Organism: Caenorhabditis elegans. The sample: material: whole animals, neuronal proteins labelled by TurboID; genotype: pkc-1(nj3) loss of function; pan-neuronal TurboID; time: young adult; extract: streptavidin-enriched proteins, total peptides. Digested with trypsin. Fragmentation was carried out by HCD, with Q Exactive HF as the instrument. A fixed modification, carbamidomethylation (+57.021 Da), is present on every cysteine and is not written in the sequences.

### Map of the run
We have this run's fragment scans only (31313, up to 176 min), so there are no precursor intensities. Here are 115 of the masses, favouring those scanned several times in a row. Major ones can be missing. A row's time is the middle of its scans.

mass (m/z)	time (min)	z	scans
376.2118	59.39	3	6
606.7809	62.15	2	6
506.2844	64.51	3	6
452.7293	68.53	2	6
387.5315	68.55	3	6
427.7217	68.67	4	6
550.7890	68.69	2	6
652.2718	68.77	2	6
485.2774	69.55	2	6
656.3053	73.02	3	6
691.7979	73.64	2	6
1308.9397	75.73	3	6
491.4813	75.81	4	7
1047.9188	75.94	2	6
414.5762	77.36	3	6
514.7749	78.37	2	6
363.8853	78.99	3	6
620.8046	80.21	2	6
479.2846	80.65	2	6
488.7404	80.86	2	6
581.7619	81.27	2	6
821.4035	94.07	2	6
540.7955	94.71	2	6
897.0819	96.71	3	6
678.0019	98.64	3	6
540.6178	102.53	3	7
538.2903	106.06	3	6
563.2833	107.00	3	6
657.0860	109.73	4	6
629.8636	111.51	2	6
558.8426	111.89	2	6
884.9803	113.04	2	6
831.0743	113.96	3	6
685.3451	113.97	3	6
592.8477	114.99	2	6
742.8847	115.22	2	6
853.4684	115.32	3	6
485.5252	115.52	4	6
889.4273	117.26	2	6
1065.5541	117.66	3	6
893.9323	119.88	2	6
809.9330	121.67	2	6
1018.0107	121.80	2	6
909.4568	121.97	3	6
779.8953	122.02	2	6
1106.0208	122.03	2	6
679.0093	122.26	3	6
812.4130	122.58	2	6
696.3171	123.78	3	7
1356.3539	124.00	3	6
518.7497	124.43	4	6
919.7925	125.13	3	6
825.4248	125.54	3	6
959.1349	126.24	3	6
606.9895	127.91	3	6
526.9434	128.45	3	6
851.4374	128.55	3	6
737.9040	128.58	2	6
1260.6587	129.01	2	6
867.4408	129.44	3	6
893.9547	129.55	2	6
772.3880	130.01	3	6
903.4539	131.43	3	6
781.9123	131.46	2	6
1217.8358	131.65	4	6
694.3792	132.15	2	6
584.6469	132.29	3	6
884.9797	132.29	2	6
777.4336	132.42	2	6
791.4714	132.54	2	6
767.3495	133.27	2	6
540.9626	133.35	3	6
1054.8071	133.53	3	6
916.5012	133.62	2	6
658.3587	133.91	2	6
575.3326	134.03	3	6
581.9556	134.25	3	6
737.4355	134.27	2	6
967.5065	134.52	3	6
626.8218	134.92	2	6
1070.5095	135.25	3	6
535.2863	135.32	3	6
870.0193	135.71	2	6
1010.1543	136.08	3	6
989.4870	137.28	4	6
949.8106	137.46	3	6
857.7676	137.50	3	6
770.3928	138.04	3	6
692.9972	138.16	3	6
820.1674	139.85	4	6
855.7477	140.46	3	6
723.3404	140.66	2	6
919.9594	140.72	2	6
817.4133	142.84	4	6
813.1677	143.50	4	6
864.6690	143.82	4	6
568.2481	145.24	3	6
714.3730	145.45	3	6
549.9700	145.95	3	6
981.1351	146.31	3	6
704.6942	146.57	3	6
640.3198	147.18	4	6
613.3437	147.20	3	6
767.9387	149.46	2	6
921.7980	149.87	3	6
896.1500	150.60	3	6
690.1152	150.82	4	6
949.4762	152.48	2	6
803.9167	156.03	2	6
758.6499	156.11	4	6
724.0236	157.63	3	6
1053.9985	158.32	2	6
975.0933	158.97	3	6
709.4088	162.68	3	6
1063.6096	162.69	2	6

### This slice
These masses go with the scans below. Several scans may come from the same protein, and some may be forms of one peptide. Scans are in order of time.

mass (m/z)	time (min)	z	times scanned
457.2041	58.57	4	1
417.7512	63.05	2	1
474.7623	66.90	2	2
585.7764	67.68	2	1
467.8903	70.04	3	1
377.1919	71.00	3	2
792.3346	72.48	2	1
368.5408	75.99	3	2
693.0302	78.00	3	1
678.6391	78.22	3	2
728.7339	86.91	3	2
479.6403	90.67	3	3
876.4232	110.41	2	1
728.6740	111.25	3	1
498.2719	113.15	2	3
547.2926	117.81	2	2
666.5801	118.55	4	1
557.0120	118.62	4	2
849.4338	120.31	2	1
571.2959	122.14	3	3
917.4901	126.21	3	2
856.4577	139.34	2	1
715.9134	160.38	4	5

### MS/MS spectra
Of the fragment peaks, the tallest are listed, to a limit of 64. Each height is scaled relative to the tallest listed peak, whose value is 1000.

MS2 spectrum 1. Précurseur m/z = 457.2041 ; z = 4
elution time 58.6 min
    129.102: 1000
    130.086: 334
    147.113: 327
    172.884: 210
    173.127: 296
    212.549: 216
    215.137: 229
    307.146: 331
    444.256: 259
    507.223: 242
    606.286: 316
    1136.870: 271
Possible sequences: {"MGNEHATHDQVVEACK": 0.90}
From: ABC-type xenobiotic transporter (pgp-2, A0A0K3AQN5)
Peak assignments: y1-H2O 129.102, y1-NH3 130.086, y1 147.113, y2 307.146, y4 507.223, y5 606.286

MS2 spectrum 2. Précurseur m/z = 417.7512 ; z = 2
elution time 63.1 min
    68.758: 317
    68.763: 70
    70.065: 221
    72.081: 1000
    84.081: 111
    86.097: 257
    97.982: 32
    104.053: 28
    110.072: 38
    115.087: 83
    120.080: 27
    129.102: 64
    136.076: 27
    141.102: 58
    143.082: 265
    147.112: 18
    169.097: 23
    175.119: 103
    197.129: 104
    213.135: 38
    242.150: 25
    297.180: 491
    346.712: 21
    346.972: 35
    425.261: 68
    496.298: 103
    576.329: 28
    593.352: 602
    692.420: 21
Possible sequences: {"AAVPAHIR": 0.99}
From: Large ribosomal subunit protein eL8 (rpl-7A, Q966C6)
Peak assignments: immonium P 70.065, immonium V 72.081, immonium L/I 86.097, immonium H 110.072, a2 115.087, internal-PA-CO 141.102, b2 143.082, internal-PA 169.097, y1 175.119, internal-VP 197.129, b3 242.150, y5(2+) 297.180, y6(2+) 346.712, y3 425.261, y4 496.298, y5-NH3 576.329, y5 593.352, y6 692.420

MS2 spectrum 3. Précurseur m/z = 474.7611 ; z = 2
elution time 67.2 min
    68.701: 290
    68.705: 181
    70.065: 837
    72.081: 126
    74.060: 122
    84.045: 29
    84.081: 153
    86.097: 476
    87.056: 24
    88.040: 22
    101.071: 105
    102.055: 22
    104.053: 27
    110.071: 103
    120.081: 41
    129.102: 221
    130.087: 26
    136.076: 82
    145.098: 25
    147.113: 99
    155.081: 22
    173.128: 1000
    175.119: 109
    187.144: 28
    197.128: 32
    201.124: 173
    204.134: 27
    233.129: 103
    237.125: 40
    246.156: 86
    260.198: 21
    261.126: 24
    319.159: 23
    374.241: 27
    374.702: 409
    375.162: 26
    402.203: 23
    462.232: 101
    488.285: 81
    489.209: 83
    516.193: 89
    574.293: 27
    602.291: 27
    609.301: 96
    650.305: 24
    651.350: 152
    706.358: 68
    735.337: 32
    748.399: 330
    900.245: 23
Possible sequences: {"TVPYNNLK": 0.99}
From: Probable ornithine aminotransferase, mitochondrial (oatr-1, Q18040)
Peak assignments: immonium P 70.065, immonium V 72.081, a1 74.060, immonium K-NH3 84.081, immonium L/I 86.097, immonium N 87.056, y1-H2O 129.102, y1-NH3 130.087, immonium Y 136.076, y1 147.113, a2 173.128, internal-VP 197.128, b2 201.124, internal-PY-CO 233.129, y2 260.198, internal-PY 261.126, y3 374.241, y6(2+) 374.702, y4 488.285, internal-PYNN 489.209, internal-PYNNL 602.291, y5 651.350, y6 748.399

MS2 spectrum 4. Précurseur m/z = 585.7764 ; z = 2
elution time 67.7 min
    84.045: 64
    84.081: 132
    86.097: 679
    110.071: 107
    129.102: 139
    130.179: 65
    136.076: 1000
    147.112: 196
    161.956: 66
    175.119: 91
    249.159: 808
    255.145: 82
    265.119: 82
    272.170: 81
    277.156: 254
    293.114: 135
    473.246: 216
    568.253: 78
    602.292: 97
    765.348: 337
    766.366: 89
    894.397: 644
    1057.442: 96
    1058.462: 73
Possible sequences: {"LYEYESNPR": 0.99}
From: Eukaryotic translation initiation factor 5B (iffb-1, G5EGT7)
Peak assignments: immonium E-H2O 84.045, immonium L/I 86.097, immonium Y 136.076, y1 175.119, a2 249.159, y2-NH3 255.145, internal-YE-CO 265.119, y2 272.170, b2 277.156, internal-YE 293.114, y4 473.246, y5 602.292, y6 765.348, y7 894.397, y8 1057.442

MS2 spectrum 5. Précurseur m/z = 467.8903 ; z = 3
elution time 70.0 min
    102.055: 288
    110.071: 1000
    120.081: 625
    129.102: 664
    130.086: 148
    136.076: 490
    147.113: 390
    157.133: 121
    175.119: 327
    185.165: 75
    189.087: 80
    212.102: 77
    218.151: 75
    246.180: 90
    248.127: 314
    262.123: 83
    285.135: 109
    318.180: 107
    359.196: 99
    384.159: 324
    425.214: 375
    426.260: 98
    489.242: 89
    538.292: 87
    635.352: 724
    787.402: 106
Possible sequences: {"HFTHEDPLYSR": 0.99}
From: Eukaryotic translation initiation factor 5B (iffb-1, G5EGT7)
Peak assignments: immonium E 102.055, immonium H 110.071, immonium F 120.081, immonium Y 136.076, y1 175.119, b4(2+) 262.123, b2 285.135, y5(2+) 318.180, b6(2+) 384.159, y3 425.214, y4 538.292, y5 635.352

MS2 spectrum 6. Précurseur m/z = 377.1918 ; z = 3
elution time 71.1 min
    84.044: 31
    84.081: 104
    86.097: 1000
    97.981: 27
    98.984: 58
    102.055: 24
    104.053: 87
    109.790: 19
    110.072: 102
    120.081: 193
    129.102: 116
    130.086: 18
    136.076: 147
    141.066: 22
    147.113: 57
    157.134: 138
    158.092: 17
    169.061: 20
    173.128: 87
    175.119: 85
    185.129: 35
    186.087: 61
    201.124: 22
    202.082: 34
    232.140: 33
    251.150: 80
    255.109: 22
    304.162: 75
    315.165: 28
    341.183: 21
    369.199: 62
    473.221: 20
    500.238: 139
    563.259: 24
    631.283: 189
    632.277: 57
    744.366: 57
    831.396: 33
Possible sequences: {"LANSLMMHGR": 0.99}
From: Small ribosomal subunit protein uS7 (rps-5, P49041)
Peak assignments: immonium L/I 86.097, immonium M 104.053, immonium H 110.072, a2 157.134, y1-NH3 158.092, internal-SL-CO 173.128, y1 175.119, b2 185.129, internal-AN 186.087, internal-SL 201.124, internal-NS 202.082, y2 232.140, internal-NSL 315.165, y3 369.199, y8(2+) 473.221, y4 500.238, y5 631.283, y6 744.366, y7 831.396

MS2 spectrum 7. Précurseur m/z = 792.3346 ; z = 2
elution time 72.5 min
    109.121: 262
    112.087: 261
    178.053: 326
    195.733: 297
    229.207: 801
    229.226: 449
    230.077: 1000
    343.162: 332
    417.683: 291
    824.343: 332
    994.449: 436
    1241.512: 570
Possible sequences: {"NDLSCGLAQCGTCK": 0.90}
From: Probable exosome complex exonuclease RRP44 (dis-3, Q17632)
Peak assignments: b2 230.077, b3 343.162, y7 824.343, y9 994.449, y11 1241.512

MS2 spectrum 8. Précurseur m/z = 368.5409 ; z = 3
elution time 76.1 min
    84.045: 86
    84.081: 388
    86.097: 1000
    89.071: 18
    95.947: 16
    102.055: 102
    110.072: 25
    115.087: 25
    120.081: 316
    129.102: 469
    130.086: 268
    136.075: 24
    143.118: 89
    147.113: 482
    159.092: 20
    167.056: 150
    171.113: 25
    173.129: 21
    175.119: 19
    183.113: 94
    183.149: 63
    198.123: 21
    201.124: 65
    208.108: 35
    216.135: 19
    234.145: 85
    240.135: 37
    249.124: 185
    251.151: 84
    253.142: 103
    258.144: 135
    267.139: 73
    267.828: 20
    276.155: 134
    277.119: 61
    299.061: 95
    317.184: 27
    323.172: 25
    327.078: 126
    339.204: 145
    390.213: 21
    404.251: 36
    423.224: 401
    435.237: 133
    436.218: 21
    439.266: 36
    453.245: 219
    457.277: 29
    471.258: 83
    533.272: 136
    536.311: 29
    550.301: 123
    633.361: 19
Possible sequences: {"EVKNPLFEK": 0.99}
From: Large ribosomal subunit protein eL8 (rpl-7A, Q966C6)
Peak assignments: immonium E-H2O 84.045, immonium K-NH3 84.081, immonium L/I 86.097, a1 102.055, immonium F 120.081, y1-H2O 129.102, y1-NH3 130.086, y1 147.113, a2 201.124, internal-FE-CO 249.124, y2-H2O 258.144, y2 276.155, internal-FE 277.119, y5(2+) 317.184, b3-H2O 339.204, y3 423.224, internal-VKNP 439.266, b4-H2O 453.245, b4 471.258, y4 536.311, b5-H2O 550.301, y5 633.361

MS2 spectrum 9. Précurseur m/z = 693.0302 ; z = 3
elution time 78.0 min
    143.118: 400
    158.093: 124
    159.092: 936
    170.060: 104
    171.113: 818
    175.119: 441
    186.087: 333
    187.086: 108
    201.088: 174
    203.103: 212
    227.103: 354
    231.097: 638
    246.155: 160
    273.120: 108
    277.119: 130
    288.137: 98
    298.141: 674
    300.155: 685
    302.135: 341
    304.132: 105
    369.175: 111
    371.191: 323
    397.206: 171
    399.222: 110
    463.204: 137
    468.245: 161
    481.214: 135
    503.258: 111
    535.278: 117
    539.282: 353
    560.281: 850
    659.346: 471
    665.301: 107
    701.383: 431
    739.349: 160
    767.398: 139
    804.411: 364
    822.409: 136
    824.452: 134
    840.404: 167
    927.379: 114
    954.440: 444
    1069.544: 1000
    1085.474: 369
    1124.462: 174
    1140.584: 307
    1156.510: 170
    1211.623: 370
Possible sequences: {"VAEVAPEAVAAPEAAPVDDKK": 0.90}
From: Eukaryotic translation initiation factor 5B (iffb-1, G5EGT7)
Peak assignments: a2 143.118, b2 171.113, internal-APE 298.141, b3 300.155, internal-APEA 369.175, internal-AEVA 371.191, internal-EVAP 397.206, b4 399.222, internal-PEAVA 468.245, y10(2+) 535.278, internal-PEAVAA 539.282, y6 701.383, b8 767.398, y16(2+) 804.411, y10 1069.544, y11 1140.584, y12 1211.623
Likely interfering peptide: TEAMNTMCSTLK, 2+, precursor 693.80. Ions: b2 231.097, b3 302.135, y6 739.349, y8 954.440, y9 1085.474, y10 1156.510

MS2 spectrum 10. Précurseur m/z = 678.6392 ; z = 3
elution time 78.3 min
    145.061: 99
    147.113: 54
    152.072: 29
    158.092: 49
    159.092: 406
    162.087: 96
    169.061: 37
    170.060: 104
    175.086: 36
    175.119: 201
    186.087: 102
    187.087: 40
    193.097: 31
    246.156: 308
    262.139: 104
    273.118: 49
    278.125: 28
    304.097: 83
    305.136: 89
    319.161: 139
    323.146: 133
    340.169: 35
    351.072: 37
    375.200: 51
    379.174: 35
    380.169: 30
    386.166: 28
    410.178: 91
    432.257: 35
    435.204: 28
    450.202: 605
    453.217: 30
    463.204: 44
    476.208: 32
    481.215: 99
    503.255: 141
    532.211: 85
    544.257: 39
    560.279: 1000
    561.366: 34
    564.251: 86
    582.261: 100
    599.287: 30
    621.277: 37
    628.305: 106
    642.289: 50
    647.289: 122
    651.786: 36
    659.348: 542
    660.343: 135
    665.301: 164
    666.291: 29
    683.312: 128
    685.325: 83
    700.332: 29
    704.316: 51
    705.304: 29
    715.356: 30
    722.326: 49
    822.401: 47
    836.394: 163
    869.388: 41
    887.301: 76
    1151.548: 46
Possible sequences: not identified

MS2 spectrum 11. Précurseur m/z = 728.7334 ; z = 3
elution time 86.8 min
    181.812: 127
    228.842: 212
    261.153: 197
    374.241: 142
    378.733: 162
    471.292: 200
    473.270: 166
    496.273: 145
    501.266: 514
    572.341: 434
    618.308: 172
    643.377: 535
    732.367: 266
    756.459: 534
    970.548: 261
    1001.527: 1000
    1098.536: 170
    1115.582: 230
Possible sequences: {"KTTAAVALVDVNPEDKSALNK": 0.90}
From: Large ribosomal subunit protein eL8 (rpl-7A, Q966C6)
Peak assignments: y2 261.153, y3 374.241, b8(2+) 378.733, b5 473.270, y9(2+) 501.266, b6 572.341, b7 643.377, b8 756.459, b10 970.548, y9 1001.527, y10-NH3 1098.536, y10 1115.582

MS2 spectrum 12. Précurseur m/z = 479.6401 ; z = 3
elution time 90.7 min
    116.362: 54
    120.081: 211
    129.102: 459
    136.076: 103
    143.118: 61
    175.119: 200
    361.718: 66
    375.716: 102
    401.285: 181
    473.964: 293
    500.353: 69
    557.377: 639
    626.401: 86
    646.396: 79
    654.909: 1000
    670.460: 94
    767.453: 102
Possible sequences: {"KGLRPSQIGVILR": 0.99}
From: Small ribosomal subunit protein uS15 (rps-13, P51404)
Peak assignments: y1 175.119, b7-NH3(2+) 375.716, y3 401.285, parent-NH3(3+) 473.964, y4 500.353, y5 557.377, y11(2+) 626.401, y12-NH3(2+) 646.396, y12(2+) 654.909, y6 670.460, b7 767.453

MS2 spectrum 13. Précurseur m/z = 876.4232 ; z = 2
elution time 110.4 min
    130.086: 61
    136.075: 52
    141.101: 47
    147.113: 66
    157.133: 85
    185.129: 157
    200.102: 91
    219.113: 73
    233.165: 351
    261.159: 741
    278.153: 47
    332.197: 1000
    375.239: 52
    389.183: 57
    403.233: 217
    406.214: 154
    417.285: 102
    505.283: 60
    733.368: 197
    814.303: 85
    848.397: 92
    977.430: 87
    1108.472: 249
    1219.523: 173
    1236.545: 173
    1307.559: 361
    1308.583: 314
Possible sequences: {"LFAIAQMEDNNVQMK": 0.99}
From: K+/Cl-Cotransporter (kcc-2, H2KZC3)
Peak assignments: y1-NH3 130.086, y1 147.113, internal-AI-CO 157.133, internal-AI 185.129, internal-AQ 200.102, internal-FA 219.113, a2 233.165, b2 261.159, y2 278.153, b3 332.197, y3-NH3 389.183, internal-FAIA 403.233, y3 406.214, y4 505.283, y6 733.368, y7 848.397, y8 977.430, y9 1108.472, y10-NH3 1219.523, y10 1236.545, y11 1307.559

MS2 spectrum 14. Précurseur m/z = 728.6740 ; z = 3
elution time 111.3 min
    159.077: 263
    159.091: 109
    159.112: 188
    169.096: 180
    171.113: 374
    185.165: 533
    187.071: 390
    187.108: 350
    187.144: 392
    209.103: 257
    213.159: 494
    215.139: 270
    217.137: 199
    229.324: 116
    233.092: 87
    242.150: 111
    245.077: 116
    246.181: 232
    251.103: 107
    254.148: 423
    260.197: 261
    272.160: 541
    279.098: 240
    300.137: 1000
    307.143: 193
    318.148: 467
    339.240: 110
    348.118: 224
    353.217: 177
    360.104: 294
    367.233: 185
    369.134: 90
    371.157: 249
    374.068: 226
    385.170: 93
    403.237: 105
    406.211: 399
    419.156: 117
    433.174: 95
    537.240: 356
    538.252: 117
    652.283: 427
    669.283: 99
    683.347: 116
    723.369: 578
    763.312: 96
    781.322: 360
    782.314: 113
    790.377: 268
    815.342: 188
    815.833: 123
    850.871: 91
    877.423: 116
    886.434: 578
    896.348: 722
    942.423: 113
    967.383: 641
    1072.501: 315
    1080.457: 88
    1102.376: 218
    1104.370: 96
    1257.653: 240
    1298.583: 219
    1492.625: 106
Possible sequences: {"GLTLVAHCMEGEYADNYLK": 0.99}
From: K+/Cl-Cotransporter (kcc-2, H2KZC3)
Peak assignments: b2 171.113, b3-H2O 254.148, y2 260.197, b3 272.160, b4-H2O 367.233, internal-AHC 369.134, y6 723.369, y13(2+) 815.342, y14(2+) 850.871, y7 886.434, y9 1072.501, b12 1298.583, y12 1492.625

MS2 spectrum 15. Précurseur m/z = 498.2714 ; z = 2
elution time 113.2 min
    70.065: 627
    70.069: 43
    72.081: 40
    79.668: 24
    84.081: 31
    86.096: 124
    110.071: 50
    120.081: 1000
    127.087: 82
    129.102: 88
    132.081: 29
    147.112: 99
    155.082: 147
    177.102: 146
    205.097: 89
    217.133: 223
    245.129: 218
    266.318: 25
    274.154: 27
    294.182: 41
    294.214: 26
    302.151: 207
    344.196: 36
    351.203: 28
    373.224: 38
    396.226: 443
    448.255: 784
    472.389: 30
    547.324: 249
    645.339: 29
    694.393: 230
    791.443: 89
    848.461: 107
Possible sequences: {"FGPFVPGFK": 0.99}
From: Probable ornithine aminotransferase, mitochondrial (oatr-1, Q18040)
Peak assignments: immonium P 70.065, immonium V 72.081, immonium K-NH3 84.081, immonium F 120.081, internal-GP-CO 127.087, y1-H2O 129.102, y1 147.112, internal-GP 155.082, a2 177.102, b2 205.097, internal-PF-CO 217.133, internal-PF 245.129, a3 274.154, y2 294.182, b3 302.151, internal-PFV 344.196, y3 351.203, y7(2+) 396.226, y4 448.255, y5 547.324, b6 645.339, y6 694.393, y7 791.443, y8 848.461

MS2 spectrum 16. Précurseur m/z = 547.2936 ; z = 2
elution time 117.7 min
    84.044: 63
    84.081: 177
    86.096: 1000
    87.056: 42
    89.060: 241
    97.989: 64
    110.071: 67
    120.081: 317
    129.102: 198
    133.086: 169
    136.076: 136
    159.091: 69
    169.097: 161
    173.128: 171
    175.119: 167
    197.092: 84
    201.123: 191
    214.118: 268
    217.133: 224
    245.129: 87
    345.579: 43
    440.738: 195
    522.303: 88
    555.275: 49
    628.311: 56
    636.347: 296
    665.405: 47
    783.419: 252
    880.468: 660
Possible sequences: {"VNPFNSIFR": 0.99}
From: Cuticle collagen 10 (col-10, Q17460)
Peak assignments: immonium L/I 86.096, immonium N 87.056, immonium F 120.081, internal-SI-CO 173.128, y1 175.119, b2-NH3 197.092, internal-SI 201.123, b2 214.118, internal-PF-CO 217.133, internal-PF 245.129, y7(2+) 440.738, y4 522.303, y5 636.347, y6 783.419, y7 880.468

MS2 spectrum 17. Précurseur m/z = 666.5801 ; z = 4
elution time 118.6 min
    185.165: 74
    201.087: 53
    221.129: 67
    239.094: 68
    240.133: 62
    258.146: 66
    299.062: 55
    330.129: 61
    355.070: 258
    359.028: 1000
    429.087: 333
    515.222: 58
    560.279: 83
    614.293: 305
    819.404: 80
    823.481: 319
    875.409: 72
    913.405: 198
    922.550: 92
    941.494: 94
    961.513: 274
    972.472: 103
Possible sequences: {"TFEHVPSDIGAEEAEEVGVEHLLR": 0.90}
From: 26S proteasome non-ATPase regulatory subunit 7 (rpn-8, O61792)
Peak assignments: a2 221.129, internal-AEE 330.129, b4 515.222, b5 614.293, y15(2+) 819.404, y7 823.481, b8 913.405, y8 922.550

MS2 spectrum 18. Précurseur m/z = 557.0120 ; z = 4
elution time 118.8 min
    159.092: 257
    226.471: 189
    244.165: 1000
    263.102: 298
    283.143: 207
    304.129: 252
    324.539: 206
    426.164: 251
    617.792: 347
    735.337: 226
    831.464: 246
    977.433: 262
Possible sequences: {"YFDFLAAYSAVNQGHCHPK": 0.90}
From: Probable ornithine aminotransferase, mitochondrial (oatr-1, Q18040)
Peak assignments: y2 244.165, internal-FD 263.102, a2 283.143, b3 426.164, y11(2+) 617.792, y6 735.337, y8 977.433

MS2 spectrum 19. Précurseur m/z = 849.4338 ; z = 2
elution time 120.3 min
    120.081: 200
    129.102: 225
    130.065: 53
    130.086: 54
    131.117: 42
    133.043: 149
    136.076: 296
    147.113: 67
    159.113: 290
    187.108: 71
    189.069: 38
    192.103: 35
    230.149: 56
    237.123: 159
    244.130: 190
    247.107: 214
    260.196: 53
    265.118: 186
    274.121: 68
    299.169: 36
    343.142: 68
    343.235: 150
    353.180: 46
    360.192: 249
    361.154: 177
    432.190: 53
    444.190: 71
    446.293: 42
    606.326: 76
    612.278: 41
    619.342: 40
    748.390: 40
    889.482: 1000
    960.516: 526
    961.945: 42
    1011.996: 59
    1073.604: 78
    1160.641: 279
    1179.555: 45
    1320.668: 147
Possible sequences: {"YTLCSLAPSVCSVLK": 0.99}
From: DAF-16/FOXO Controlled, germline Tumor affecting (dct-18, O62277)
Peak assignments: y1-H2O 129.102, y1-NH3 130.086, immonium C(cam) 133.043, immonium Y 136.076, y1 147.113, internal-SV-CO 159.113, internal-SV 187.108, a2 237.123, b2-H2O 247.107, y2 260.196, b2 265.118, internal-LC 274.121, internal-LCS-H2O 343.142, b3-H2O 360.192, internal-LCS 361.154, internal-CSLA 432.190, internal-PSVC 444.190, y4 446.293, y5 606.326, y8 889.482, y9 960.516, y10 1073.604, y11 1160.641, y12 1320.668

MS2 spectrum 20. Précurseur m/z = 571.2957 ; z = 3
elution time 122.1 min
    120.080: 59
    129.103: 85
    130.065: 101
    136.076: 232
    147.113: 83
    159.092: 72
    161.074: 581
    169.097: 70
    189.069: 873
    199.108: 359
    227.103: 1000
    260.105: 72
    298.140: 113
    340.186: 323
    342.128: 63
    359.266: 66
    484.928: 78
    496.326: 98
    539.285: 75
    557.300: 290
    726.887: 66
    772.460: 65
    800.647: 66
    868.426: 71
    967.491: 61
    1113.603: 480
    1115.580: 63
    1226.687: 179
Possible sequences: {"GMAPELPEDLYHLVK": 0.99}
From: Small ribosomal subunit protein uS15 (rps-13, P51404)
Peak assignments: y1-H2O 129.103, immonium Y 136.076, y1 147.113, a2 161.074, internal-AP 169.097, b2 189.069, internal-PE-CO 199.108, internal-PE 227.103, b3 260.105, internal-APE 298.140, internal-PEL 340.186, internal-PED 342.128, y3 359.266, y12(3+) 484.928, y4 496.326, y9(2+) 557.300, y12(2+) 726.887, y6 772.460, y9 1113.603, y10 1226.687

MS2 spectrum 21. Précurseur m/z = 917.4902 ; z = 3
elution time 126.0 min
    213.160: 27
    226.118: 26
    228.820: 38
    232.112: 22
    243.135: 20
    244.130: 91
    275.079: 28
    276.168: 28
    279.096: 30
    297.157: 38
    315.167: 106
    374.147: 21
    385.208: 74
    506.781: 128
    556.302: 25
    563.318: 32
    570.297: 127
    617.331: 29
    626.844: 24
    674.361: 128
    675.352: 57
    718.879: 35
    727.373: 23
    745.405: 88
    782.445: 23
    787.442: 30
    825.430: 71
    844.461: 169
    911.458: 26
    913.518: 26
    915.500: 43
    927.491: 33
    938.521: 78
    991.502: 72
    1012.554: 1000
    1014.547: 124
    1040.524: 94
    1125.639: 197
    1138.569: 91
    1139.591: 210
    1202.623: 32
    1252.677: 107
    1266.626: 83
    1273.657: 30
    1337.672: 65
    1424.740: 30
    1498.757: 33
Possible sequences: {"SGVAPEKIEEVIGGCVLPAGLGQNVTR": 0.99}
From: Acetyl-CoA C-acetyltransferase (CELE_T02G5.7, Q22101)
Peak assignments: b3-H2O 226.118, internal-IE 243.135, b3 244.130, internal-GGC 275.079, y2 276.168, b4-H2O 297.157, b4 315.167, internal-GGCV 374.147, y10(2+) 506.781, y11(2+) 563.318, b11(2+) 570.297, y5 617.331, b12(2+) 626.844, y6 674.361, b14-NH3(2+) 675.352, b8 782.445, y7 787.442, y8 844.461, y9 915.500, y10 1012.554, b10 1040.524, y11 1125.639, b11 1139.591, b12 1252.677, y14-NH3 1424.740
Likely interfering peptide: IVGDLAQFM(ox)VQNNLTR, 2+, precursor 917.98. Ions: b2 213.160, b4 385.208, y8 991.502, y9 1138.569, y10 1266.626

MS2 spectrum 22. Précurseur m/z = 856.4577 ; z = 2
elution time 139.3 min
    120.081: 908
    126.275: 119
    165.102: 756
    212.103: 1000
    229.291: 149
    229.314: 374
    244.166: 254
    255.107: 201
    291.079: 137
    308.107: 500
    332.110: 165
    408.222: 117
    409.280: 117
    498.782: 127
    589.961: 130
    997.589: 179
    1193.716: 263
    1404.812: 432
Possible sequences: {"FCPNPVLVIIDAEPK": 0.90}
From: 26S proteasome non-ATPase regulatory subunit 7 (rpn-8, O61792)
Peak assignments: immonium F 120.081, internal-PN 212.103, y2 244.166, b2 308.107, internal-PNPV 408.222, internal-PVLV 409.280, y9 997.589, y11 1193.716, y13 1404.812

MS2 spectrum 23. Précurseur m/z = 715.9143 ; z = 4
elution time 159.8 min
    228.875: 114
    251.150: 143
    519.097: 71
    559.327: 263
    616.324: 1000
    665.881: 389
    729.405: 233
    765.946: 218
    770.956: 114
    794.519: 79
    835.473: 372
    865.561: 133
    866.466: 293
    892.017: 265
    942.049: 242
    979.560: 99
Possible sequences: {"RAQLVLIAHDVNPLEIVLHLPALCR": 0.90}
From: Large ribosomal subunit protein eL8 (rpl-7A, Q966C6)
Peak assignments: internal-LH 251.150, b10(2+) 559.327, y5 616.324, b12(2+) 665.881, y6 729.405, y13(2+) 765.946, b14(2+) 770.956, b7 794.519, b15(2+) 835.473, b8 865.561, y7 866.466, b16(2+) 892.017, y8 979.560

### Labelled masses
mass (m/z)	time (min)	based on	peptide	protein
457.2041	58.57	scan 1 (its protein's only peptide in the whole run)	MGNEHATHDQVVEACK	pgp-2 (rests on one peptide)
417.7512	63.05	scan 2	AAVPAHIR	rpl-7A
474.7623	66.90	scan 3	TVPYNNLK	oatr-1
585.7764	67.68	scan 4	LYEYESNPR	iffb-1
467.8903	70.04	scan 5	HFTHEDPLYSR	iffb-1
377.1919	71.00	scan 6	LANSLMMHGR	rps-5
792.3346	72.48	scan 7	NDLSCGLAQCGTCK	dis-3
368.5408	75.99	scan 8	EVKNPLFEK	rpl-7A
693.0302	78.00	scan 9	VAEVAPEAVAAPEAAPVDDKK	iffb-1
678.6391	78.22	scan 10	no label	-
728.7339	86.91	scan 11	KTTAAVALVDVNPEDKSALNK	rpl-7A
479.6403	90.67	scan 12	KGLRPSQIGVILR	rps-13
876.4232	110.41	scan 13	LFAIAQMEDNNVQMK	kcc-2
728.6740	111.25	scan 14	GLTLVAHCMEGEYADNYLK	kcc-2
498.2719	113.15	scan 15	FGPFVPGFK	oatr-1
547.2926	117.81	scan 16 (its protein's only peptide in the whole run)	VNPFNSIFR	col-10 (rests on one peptide)
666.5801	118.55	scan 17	TFEHVPSDIGAEEAEEVGVEHLLR	rpn-8
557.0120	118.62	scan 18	YFDFLAAYSAVNQGHCHPK	oatr-1
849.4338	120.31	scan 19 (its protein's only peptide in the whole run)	YTLCSLAPSVCSVLK	dct-18 (rests on one peptide)
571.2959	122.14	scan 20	GMAPELPEDLYHLVK	rps-13
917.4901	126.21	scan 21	SGVAPEKIEEVIGGCVLPAGLGQNVTR	Acetyl-CoA C-acetyltransferase (Q22101)
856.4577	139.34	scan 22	FCPNPVLVIIDAEPK	rpn-8
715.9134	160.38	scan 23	RAQLVLIAHDVNPLEIVLHLPALCR	rpl-7A

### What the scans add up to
- Scans 2, 8, 11 and 23: 4 peptides of Large ribosomal subunit protein eL8 (rpl-7A, Q966C6). These scans cover residues 12-19, 27-35, 152-176 and 198-218 of its 265 residues.
- Scans 3, 15 and 18: 3 peptides of Probable ornithine aminotransferase, mitochondrial (oatr-1, Q18040). These scans cover residues 59-77 and 178-194 of its 422 residues.
- Scans 4, 5 and 9: 3 peptides of Eukaryotic translation initiation factor 5B (iffb-1, G5EGT7). These scans cover residues 130-150, 614-622 and 1029-1039 of its 1074 residues.
- Scans 12 and 20: 2 peptides of Small ribosomal subunit protein uS15 (rps-13, P51404). These scans cover residues 43-55 and 79-93 of its 151 residues.
- Scans 13 and 14: 2 peptides of K+/Cl-Cotransporter (kcc-2, H2KZC3). These scans cover residues 750-768 and 904-918 of its 1129 residues.
- Scans 17 and 22: 2 peptides of 26S proteasome non-ATPase regulatory subunit 7 (rpn-8, O61792). These scans cover residues 148-162 and 187-210 of its 362 residues.